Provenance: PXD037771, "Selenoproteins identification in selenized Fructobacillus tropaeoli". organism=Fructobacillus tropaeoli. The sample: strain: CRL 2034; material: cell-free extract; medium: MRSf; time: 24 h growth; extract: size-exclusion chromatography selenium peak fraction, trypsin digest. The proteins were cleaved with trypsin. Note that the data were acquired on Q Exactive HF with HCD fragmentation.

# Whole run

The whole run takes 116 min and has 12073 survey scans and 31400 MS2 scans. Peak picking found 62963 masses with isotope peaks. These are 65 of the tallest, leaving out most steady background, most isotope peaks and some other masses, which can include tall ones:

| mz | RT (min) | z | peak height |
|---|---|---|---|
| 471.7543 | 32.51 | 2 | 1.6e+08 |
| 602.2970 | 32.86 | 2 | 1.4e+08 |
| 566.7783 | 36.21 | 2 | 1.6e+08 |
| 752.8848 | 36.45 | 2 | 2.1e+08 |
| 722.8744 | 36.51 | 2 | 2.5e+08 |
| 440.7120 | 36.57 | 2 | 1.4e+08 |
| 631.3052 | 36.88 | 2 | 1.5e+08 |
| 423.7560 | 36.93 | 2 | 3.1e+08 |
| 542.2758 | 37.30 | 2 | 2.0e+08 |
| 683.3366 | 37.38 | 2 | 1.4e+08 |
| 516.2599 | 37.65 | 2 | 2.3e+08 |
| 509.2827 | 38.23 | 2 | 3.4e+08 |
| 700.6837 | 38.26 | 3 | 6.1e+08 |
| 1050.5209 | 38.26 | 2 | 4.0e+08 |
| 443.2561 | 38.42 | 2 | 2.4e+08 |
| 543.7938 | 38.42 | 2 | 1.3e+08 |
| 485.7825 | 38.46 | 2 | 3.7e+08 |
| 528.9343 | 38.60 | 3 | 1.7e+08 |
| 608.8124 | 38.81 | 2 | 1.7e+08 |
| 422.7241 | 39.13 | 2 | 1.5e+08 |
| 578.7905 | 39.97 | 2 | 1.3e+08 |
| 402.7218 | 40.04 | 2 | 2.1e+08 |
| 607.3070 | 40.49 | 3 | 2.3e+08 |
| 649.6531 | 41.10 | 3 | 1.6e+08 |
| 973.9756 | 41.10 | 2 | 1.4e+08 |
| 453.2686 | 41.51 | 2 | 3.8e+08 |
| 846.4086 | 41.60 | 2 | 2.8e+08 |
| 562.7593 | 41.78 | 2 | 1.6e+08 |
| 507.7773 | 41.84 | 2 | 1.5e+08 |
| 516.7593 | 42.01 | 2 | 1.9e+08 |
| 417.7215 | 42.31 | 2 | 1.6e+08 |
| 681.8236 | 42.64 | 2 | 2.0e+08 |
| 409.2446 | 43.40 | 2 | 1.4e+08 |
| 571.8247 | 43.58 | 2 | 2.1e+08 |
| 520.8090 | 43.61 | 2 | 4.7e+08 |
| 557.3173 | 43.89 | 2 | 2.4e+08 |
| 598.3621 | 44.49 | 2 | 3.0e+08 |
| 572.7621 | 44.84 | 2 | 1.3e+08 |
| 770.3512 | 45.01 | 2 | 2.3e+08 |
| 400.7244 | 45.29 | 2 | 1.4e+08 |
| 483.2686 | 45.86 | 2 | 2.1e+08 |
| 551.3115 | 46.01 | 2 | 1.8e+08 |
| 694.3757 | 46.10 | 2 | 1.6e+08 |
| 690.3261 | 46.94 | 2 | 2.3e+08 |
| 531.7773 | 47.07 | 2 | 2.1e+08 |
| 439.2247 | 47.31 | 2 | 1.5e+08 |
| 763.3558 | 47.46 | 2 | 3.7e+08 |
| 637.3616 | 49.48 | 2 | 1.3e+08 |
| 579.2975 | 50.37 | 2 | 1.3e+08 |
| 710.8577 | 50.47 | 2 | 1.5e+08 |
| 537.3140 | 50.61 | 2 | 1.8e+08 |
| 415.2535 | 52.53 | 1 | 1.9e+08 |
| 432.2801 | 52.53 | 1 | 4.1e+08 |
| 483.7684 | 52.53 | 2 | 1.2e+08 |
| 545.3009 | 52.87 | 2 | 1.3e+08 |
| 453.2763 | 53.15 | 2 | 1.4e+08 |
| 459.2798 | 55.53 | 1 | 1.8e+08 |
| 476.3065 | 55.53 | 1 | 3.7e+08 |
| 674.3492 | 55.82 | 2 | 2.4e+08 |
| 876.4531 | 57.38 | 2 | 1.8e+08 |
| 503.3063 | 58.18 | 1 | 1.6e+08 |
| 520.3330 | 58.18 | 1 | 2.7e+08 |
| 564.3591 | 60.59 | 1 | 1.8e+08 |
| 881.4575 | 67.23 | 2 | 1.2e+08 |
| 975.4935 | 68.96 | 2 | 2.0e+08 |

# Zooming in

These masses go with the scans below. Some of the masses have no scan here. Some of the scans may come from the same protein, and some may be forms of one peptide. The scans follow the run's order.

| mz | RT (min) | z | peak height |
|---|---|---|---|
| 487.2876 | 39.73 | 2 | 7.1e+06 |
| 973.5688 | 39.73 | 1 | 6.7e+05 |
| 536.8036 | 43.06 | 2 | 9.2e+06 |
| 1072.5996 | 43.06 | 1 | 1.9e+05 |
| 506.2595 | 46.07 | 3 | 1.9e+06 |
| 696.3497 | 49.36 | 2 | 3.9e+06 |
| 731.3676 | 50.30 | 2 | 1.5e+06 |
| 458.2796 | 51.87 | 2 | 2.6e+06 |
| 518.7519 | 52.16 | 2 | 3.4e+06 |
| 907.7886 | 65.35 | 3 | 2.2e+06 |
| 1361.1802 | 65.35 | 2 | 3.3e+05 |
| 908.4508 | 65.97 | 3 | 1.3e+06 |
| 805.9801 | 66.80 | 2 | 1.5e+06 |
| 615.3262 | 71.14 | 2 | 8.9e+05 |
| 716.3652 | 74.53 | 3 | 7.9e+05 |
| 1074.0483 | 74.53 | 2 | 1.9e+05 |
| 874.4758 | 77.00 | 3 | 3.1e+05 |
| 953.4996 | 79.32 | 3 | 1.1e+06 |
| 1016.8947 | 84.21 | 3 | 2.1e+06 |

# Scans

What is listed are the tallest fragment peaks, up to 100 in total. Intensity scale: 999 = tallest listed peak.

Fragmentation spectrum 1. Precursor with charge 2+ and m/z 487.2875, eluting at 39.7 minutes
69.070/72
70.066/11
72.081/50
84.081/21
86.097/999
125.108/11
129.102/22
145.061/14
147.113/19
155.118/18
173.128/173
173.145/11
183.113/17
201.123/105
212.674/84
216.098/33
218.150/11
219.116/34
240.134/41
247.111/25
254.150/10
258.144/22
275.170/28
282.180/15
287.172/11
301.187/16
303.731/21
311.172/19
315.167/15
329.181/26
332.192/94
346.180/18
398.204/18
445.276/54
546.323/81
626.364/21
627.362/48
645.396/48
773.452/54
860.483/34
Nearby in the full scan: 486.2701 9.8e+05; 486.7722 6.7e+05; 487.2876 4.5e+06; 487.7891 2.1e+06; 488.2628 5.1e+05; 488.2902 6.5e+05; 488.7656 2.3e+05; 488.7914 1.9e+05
Rank 1: ISGAVTIGGAK
Probability correct: 99%
Protein: UDP-N-acetylglucosamine 1-carboxyvinyltransferase (murA, A0A3F3H0B8)
Annotation: 72.081 = V immonium, 84.081 = K-17 immonium, 86.097 = L/I immonium, 129.102 = y1-18, 145.061 = int SG, 147.113 = y1, 173.128 = a2, 183.113 = b2-18, 201.123 = b2, 216.098 = int SGA, 218.150 = y2, 240.134 = b3-18, 258.144 = b3, 275.170 = y3, 301.187 = a4, 311.172 = b4-18, 315.167 = y4-17, 329.181 = b4, 332.192 = y4, 445.276 = y5, 546.323 = y6, 645.396 = y7, 773.452 = y9, 860.483 = y10

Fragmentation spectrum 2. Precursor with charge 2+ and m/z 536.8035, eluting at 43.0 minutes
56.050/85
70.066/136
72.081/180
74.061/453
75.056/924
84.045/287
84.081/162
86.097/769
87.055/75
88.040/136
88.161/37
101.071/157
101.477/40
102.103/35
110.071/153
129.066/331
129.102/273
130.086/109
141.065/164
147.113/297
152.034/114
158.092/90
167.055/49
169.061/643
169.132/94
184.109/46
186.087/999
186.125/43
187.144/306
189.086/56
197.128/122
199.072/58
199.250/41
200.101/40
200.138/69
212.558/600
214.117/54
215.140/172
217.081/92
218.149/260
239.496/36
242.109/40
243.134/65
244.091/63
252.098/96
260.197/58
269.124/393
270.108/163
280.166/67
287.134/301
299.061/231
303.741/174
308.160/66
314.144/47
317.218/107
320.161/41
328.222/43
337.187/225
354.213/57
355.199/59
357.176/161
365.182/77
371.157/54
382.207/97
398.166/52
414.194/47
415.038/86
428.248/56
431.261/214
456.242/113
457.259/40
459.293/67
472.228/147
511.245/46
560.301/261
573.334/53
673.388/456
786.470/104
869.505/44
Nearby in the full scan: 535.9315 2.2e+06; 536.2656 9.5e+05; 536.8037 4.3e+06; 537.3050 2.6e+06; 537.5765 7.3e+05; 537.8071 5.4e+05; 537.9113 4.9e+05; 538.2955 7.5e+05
Rank 1: GQTIIENVAK
Probability correct: 99%
Protein: UDP-N-acetylglucosamine 1-carboxyvinyltransferase (murA, A0A3F3H0B8)
Annotation: 72.081 = V immonium, 74.061 = T immonium, 84.045 = E-18 immonium, 84.081 = K-17 immonium, 86.097 = L/I immonium, 87.055 = N immonium, 101.071 = Q immonium, 129.102 = y1-18, 130.086 = y1-17, 147.113 = y1, 158.092 = a2, 169.061 = b2-17, 186.087 = b2, 186.125 = int NV-28, 187.144 = int TI-28, 197.128 = int TI-18, 200.138 = y2-18, 214.117 = int NV, 215.140 = int TI, 218.149 = y2, 243.134 = int IE, 244.091 = int EN, 269.124 = b3-18, 270.108 = b3-17, 287.134 = b3, 317.218 = y3, 328.222 = int TII, 357.176 = int IEN, 382.207 = b4-18, 431.261 = y4, 456.242 = int IENV, 560.301 = y5, 673.388 = y6, 786.470 = y7, 869.505 = y8-18

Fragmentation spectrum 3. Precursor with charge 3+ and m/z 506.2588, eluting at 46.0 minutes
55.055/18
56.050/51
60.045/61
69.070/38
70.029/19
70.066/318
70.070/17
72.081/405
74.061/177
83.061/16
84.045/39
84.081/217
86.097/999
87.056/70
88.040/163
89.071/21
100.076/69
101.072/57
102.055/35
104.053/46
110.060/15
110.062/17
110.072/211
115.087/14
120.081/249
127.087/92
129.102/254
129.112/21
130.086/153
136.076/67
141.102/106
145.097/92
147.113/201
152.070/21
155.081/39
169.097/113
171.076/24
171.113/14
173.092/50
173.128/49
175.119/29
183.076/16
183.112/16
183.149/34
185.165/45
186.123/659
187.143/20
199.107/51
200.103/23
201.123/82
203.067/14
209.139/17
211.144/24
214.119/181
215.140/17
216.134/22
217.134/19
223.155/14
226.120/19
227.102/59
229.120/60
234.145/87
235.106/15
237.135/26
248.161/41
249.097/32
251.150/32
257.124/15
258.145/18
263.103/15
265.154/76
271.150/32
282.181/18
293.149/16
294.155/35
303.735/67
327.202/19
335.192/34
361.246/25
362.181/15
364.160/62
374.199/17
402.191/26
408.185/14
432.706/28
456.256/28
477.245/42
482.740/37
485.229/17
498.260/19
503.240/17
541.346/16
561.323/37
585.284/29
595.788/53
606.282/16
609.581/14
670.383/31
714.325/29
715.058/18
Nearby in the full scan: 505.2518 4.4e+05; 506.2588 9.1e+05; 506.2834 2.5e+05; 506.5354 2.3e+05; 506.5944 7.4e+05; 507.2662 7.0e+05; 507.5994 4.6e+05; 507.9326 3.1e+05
Rank 1: NVIPEHLESYTSK
Probability correct: 99%
Protein: UDP-N-acetylglucosamine 1-carboxyvinyltransferase (murA, A0A3F3H0B8)
Annotation: 60.045 = S immonium, 70.066 = P immonium, 72.081 = V immonium, 74.061 = y1^2, 84.045 = E-18 immonium, 84.081 = K-17 immonium, 86.097 = L/I immonium, 87.056 = a1, 102.055 = E immonium, 110.072 = H immonium, 129.102 = y1-18, 130.086 = y1-17, 136.076 = Y immonium, 147.113 = y1, 183.149 = int IP-28, 186.123 = a2, 199.107 = int PE-28, 211.144 = int IP, 214.119 = b2, 216.134 = y2-18, 223.155 = int HL-28, 227.102 = int PE, 234.145 = y2, 251.150 = int HL, 293.149 = y5^2, 327.202 = b3, 335.192 = y3, 364.160 = int PEH, 477.245 = int IPEH, 482.740 = y8^2, 498.260 = y4, 585.284 = y5, 595.788 = y10^2, 714.325 = y6

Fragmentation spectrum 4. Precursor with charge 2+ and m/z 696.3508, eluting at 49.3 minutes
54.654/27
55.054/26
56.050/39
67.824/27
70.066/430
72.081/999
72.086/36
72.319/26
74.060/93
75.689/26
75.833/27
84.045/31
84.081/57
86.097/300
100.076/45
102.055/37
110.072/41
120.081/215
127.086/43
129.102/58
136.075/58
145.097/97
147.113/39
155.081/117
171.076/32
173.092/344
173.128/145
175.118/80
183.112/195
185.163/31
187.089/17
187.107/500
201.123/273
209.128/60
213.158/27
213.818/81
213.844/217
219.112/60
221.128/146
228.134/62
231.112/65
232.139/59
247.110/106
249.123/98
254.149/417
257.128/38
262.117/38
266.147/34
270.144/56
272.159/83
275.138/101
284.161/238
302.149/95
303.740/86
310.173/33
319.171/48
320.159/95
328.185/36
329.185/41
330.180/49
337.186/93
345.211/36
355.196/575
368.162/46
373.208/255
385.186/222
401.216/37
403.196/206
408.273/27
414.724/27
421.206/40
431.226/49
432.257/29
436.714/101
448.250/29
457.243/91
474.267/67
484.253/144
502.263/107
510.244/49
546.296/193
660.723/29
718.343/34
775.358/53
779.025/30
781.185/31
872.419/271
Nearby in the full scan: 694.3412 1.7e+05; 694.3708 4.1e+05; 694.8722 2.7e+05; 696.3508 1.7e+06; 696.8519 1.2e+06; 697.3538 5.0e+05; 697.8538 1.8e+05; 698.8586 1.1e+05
Rank 1: ATVTFPGGDNLGSR
Probability correct: 99%
Protein: UDP-N-acetylglucosamine 1-carboxyvinyltransferase (murA, A0A3F3H0B8)
Annotation: 70.066 = P immonium, 72.081 = V immonium, 74.060 = T immonium, 86.097 = L/I immonium, 120.081 = F immonium, 145.097 = a2, 155.081 = b2-18, 173.092 = b2, 173.128 = int TV-28, 175.118 = y1, 183.112 = int TV-18, 201.123 = int TV, 221.128 = int TF-28, 228.134 = int NL, 231.112 = int TF-18, 249.123 = int TF, 254.149 = b3-18, 272.159 = b3, 302.149 = y3-17, 319.171 = y3, 345.211 = a4, 355.196 = b4-18, 373.208 = b4, 403.196 = int TFPG, 432.257 = y4, 436.714 = y9^2, 502.263 = b5-18, 510.244 = y10^2, 546.296 = y5, 718.343 = y7, 775.358 = y8, 872.419 = y9

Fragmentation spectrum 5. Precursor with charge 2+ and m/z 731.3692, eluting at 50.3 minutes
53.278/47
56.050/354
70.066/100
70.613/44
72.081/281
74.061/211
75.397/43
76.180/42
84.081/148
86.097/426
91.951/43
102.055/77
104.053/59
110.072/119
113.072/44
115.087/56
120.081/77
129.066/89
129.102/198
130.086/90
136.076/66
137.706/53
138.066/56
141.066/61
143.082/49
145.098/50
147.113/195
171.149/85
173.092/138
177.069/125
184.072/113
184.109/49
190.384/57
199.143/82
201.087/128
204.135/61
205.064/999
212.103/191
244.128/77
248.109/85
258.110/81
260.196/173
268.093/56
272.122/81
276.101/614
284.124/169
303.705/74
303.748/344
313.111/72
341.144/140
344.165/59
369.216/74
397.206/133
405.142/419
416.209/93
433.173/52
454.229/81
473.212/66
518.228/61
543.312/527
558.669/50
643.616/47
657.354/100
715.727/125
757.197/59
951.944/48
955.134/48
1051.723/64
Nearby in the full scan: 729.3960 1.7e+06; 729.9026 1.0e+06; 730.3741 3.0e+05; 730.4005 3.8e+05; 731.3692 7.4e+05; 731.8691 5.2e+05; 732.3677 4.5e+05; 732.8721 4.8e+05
Rank 1: M(ox)GAELSSLNPGEIK
Probability correct: 99%
Protein: UDP-N-acetylglucosamine 1-carboxyvinyltransferase (murA, A0A3F3H0B8)
Annotation: 70.066 = P immonium, 84.081 = K-17 immonium, 86.097 = L/I immonium, 102.055 = E immonium, 104.053 = M immonium, 129.066 = int GA, 129.102 = y1-18, 130.086 = y1-17, 141.066 = b2-64, 147.113 = y1, 173.092 = int AE-28, 177.069 = a2, 201.087 = int AE, 205.064 = b2, 212.103 = b3-64, 248.109 = a3, 258.110 = int GAE, 260.196 = y2, 276.101 = b3, 284.124 = int PGE, 341.144 = b4-64, 397.206 = int PGEI, 405.142 = b4, 454.229 = b5-64, 518.228 = b5, 543.312 = y5, 657.354 = y6

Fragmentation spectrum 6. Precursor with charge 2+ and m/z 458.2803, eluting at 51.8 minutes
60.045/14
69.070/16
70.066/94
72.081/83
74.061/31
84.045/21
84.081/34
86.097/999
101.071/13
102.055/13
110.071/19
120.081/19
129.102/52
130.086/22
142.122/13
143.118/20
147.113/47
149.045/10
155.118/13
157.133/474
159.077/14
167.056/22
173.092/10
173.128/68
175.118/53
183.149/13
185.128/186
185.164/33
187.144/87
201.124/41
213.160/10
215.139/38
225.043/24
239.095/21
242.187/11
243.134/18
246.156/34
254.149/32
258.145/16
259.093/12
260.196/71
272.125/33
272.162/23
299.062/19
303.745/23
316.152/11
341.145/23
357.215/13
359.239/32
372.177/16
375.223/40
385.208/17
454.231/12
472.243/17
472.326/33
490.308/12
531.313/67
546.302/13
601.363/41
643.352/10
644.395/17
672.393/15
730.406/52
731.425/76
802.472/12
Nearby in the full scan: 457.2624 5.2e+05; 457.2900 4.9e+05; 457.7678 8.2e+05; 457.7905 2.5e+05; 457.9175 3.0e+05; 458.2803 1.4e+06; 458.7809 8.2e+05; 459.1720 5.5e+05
Rank 1: LASLGVDLK
Probability correct: 99%
Protein: UDP-N-acetylglucosamine 1-carboxyvinyltransferase (murA, A0A3F3H0B8)
Annotation: 60.045 = S immonium, 72.081 = V immonium, 84.081 = K-17 immonium, 86.097 = L/I immonium, 129.102 = y1-18, 130.086 = y1-17, 147.113 = y1, 157.133 = a2, 159.077 = int AS, 173.128 = int SL-28, 185.128 = b2, 201.124 = int SL, 242.187 = y2-18, 254.149 = b3-18, 258.145 = int SLG, 260.196 = y2, 272.125 = int GVD, 272.162 = b3, 357.215 = y3-18, 375.223 = y3, 385.208 = int LGVD, 531.313 = y5, 644.395 = y6, 731.425 = y7, 802.472 = y8

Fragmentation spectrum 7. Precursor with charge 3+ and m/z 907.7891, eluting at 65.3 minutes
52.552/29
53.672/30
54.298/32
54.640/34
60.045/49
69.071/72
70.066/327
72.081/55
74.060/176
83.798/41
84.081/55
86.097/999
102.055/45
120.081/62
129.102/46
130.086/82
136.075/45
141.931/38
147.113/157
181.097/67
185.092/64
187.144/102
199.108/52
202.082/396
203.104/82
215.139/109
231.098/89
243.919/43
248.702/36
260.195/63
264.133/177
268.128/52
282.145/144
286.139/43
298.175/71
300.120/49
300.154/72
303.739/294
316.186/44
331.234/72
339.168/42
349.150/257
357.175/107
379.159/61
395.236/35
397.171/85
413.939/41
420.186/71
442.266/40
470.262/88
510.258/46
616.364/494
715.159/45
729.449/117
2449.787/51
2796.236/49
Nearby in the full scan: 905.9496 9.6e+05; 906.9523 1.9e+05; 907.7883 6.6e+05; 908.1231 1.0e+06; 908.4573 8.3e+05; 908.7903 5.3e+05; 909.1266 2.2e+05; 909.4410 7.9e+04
Rank 1: SNFANGDLSIDPTTITESELPSTAIK
Probability correct: 90%
Protein: UDP-N-acetylglucosamine 1-carboxyvinyltransferase (murA, A0A3F3H0B8)
Annotation: 60.045 = a1, 70.066 = P immonium, 74.060 = y1^2, 84.081 = K-17 immonium, 86.097 = L/I immonium, 102.055 = E immonium, 120.081 = F immonium, 129.102 = y1-18, 130.086 = y1-17, 147.113 = y1, 181.097 = int PT-18, 185.092 = int PS, 187.144 = int TI-28, 199.108 = int PT, 202.082 = b2, 203.104 = int TT, 215.139 = int TI, 231.098 = int TE, 260.195 = y2, 282.145 = int PTT-18, 286.139 = int GDL, 298.175 = int LPS, 300.154 = int PTT, 316.186 = int TTI, 331.234 = y3, 349.150 = b3, 357.175 = int PSTA, 420.186 = b4, 470.262 = int PSTAI, 616.364 = y6, 729.449 = y7

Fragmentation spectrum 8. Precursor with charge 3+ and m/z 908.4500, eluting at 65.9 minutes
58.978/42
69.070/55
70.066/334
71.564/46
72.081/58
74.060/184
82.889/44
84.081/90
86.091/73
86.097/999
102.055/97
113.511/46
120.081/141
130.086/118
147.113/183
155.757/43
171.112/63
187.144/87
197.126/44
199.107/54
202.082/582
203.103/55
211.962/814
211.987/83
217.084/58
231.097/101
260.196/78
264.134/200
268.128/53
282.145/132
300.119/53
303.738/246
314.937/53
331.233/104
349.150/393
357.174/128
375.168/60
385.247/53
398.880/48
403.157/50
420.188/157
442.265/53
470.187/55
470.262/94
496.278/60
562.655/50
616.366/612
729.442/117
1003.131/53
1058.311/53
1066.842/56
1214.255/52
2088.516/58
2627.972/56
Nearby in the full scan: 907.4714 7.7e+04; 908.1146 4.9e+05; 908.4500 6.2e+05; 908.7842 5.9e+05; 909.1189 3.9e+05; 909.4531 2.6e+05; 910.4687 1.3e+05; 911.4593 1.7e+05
Rank 1: SNFAN(deam)GDLSIDPTTITESELPSTAIK selected as M+1
Probability correct: 90%
Protein: UDP-N-acetylglucosamine 1-carboxyvinyltransferase (murA, A0A3F3H0B8)
Annotation: 70.066 = P immonium, 74.060 = y1^2, 84.081 = K-17 immonium, 86.097 = L/I immonium, 102.055 = E immonium, 120.081 = F immonium, 130.086 = y1-17, 147.113 = y1, 171.112 = int PT-28, 199.107 = int PT, 202.082 = b2, 203.103 = int TT, 217.084 = int ES, 231.097 = int TE, 260.196 = y2, 331.233 = y3, 349.150 = b3, 357.174 = int PSTA, 403.157 = b4-17, 420.188 = b4, 470.262 = int PSTAI, 616.366 = y6

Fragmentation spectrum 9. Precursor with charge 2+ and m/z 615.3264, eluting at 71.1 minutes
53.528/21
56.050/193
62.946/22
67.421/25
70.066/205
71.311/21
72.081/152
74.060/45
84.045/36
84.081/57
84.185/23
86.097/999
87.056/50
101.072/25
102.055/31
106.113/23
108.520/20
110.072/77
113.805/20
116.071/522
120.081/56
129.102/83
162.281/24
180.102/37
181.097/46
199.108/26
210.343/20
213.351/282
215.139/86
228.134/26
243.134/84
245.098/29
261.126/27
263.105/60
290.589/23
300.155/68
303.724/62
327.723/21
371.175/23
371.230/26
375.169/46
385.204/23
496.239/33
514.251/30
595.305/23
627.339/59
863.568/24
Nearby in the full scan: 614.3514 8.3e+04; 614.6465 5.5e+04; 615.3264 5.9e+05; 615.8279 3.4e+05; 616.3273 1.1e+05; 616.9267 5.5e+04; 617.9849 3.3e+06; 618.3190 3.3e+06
Rank 1: IEGVDLINLM(ox)P
Probability correct: 99%
Protein: UDP-N-acetylglucosamine 1-carboxyvinyltransferase (murA, A0A3F3H0B8)
Annotation: 70.066 = P immonium, 72.081 = V immonium, 84.045 = E-18 immonium, 86.097 = L/I immonium, 87.056 = N immonium, 102.055 = E immonium, 116.071 = y1, 199.108 = y2-64, 215.139 = a2, 228.134 = int IN, 243.134 = b2, 261.126 = int LM(ox), 263.105 = y2, 300.155 = b3, 375.169 = int NLM(ox), 496.239 = b5-18, 514.251 = b5, 627.339 = b6

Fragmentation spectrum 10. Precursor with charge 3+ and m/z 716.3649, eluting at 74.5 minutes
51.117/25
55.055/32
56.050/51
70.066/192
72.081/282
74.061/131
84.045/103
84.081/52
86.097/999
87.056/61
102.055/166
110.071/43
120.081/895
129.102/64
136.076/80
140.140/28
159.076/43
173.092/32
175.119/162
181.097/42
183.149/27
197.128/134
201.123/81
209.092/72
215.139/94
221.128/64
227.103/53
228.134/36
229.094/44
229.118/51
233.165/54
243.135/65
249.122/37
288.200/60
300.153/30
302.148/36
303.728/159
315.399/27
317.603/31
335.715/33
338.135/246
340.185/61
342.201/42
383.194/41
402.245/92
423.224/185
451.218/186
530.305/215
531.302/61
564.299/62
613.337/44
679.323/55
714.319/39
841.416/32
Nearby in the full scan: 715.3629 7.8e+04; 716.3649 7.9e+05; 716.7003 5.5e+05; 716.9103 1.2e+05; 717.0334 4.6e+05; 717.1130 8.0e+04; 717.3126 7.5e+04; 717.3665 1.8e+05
Rank 1: EPEIIDIATFLNNM(ox)GANIR
Probability correct: 85%
Other candidates: anything else, probability 15%
Protein: UDP-N-acetylglucosamine 1-carboxyvinyltransferase (murA, A0A3F3H0B8)
Annotation: 70.066 = P immonium, 74.061 = T immonium, 84.045 = E-18 immonium, 86.097 = L/I immonium, 87.056 = N immonium, 102.055 = a1, 120.081 = F immonium, 173.092 = int AT, 175.119 = y1, 201.123 = int ID-28, 209.092 = b2-18, 215.139 = int EI-28, 221.128 = int TF-28, 227.103 = b2, 228.134 = int LN, 229.094 = int NN, 229.118 = int ID, 243.135 = int EI, 249.122 = int TF, 288.200 = y2, 300.153 = int DIA, 338.135 = b3-18, 340.185 = int PEI, 342.201 = int IID, 402.245 = y3, 451.218 = b4-18, 530.305 = y5, 564.299 = b5-18, 613.337 = y6-64, 679.323 = b6-18

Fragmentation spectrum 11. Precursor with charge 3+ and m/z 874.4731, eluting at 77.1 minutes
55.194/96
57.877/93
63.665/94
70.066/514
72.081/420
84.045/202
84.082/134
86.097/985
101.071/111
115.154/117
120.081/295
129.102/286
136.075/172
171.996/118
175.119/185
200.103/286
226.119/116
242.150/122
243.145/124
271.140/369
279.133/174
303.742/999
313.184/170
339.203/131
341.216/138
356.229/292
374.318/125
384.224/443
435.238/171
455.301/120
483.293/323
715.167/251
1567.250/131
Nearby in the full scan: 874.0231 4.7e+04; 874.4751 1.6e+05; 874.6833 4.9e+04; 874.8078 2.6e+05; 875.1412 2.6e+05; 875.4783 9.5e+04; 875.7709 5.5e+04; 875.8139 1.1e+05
Rank 1: AGAALVIAGIM(ox)ADGQTVIENATHILR
Probability correct: 60%
Other candidates: anything else, probability 40%
Protein: UDP-N-acetylglucosamine 1-carboxyvinyltransferase (murA, A0A3F3H0B8), if the peptide is right
Annotation: 72.081 = V immonium, 84.045 = E-18 immonium, 86.097 = L/I immonium, 101.071 = a2, 175.119 = y1, 200.103 = b3, 242.150 = int IAG, 243.145 = a4, 271.140 = b4, 313.184 = int GAAL, 341.216 = int VIAG, 356.229 = a5, 384.224 = b5, 483.293 = b6

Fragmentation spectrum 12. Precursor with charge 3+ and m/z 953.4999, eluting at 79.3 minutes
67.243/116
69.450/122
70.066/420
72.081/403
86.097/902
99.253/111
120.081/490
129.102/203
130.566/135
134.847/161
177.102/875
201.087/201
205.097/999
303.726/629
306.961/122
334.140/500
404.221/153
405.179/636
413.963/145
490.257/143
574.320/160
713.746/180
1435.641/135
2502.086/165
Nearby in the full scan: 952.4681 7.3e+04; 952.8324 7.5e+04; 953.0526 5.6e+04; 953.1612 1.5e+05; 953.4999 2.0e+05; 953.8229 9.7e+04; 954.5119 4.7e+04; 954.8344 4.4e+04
Rank 1: GFEALGATVTEVGDIITLDATAHGLTGAR selected as M+2
Probability correct: 60%
Other candidates: anything else, probability 40%
Protein: UDP-N-acetylglucosamine 1-carboxyvinyltransferase (murA, A0A3F3H0B8), if the peptide is right
Annotation: 72.081 = V immonium, 86.097 = L/I immonium, 120.081 = F immonium, 177.102 = a2, 201.087 = int EA, 205.097 = b2, 334.140 = b3, 404.221 = y4, 405.179 = b4, 574.320 = y6

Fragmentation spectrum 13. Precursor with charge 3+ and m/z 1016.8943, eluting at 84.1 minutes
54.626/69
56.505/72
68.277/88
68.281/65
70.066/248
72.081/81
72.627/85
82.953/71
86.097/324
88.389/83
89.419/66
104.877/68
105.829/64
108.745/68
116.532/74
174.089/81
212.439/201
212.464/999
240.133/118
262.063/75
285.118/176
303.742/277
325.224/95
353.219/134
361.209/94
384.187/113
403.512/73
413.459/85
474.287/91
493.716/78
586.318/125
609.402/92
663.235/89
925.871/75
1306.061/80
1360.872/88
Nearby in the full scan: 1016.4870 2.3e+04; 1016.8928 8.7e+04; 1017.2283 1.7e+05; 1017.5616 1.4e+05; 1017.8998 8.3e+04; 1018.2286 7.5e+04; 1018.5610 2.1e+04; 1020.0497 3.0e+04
Rank 1: NSTVALIPAAILADTPVNFDNVPQILDVK
Probability correct: 60%
Other candidates: anything else, probability 40%
Protein: UDP-N-acetylglucosamine 1-carboxyvinyltransferase (murA, A0A3F3H0B8), if the peptide is right
Annotation: 70.066 = P immonium, 72.081 = V immonium, 86.097 = L/I immonium, 174.089 = a2, 240.133 = int PAA, 285.118 = b3-18, 353.219 = int IPAA, 361.209 = y3, 384.187 = b4-18, 474.287 = y4, 586.318 = b6

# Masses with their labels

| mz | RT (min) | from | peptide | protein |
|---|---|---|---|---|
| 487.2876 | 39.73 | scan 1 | ISGAVTIGGAK | murA |
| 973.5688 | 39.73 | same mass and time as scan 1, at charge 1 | ISGAVTIGGAK | murA |
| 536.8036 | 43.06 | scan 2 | GQTIIENVAK | murA |
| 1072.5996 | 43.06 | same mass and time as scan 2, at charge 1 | GQTIIENVAK | murA |
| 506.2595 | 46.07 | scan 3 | NVIPEHLESYTSK | murA |
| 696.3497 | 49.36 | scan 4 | ATVTFPGGDNLGSR | murA |
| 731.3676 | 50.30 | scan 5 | M(ox)GAELSSLNPGEIK | murA |
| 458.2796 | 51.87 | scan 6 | LASLGVDLK | murA |
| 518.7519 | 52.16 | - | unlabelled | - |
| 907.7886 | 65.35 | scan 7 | SNFANGDLSIDPTTITESELPSTAIK | murA |
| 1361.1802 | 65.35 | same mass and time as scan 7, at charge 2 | SNFANGDLSIDPTTITESELPSTAIK | murA |
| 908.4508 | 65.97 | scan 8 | SNFAN(deam)GDLSIDPTTITESELPSTAIK selected as M+1 | murA |
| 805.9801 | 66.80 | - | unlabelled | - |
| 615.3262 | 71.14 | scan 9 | IEGVDLINLM(ox)P | murA |
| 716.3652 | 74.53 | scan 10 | EPEIIDIATFLNNM(ox)GANIR | murA |
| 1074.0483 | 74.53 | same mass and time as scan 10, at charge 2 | EPEIIDIATFLNNM(ox)GANIR | murA |
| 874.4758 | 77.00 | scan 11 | AGAALVIAGIM(ox)ADGQTVIENATHILR (uncertain) | murA, if the peptide is right |
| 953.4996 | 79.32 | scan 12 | GFEALGATVTEVGDIITLDATAHGLTGAR selected as M+2 (uncertain) | murA, if the peptide is right |
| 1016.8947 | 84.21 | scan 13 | NSTVALIPAAILADTPVNFDNVPQILDVK (uncertain) | murA, if the peptide is right |

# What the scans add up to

- Scans 1, 2, 3, 4, 5, 6, 7, 8, 9 and 10: 9 peptides of UDP-N-acetylglucosamine 1-carboxyvinyltransferase (murA, A0A3F3H0B8). These scans cover residues 12-22, 64-89, 108-121, 180-208, 256-268, 343-356 and 409-428 of its 428 residues. Scans 11, 12 and 13 may belong here too.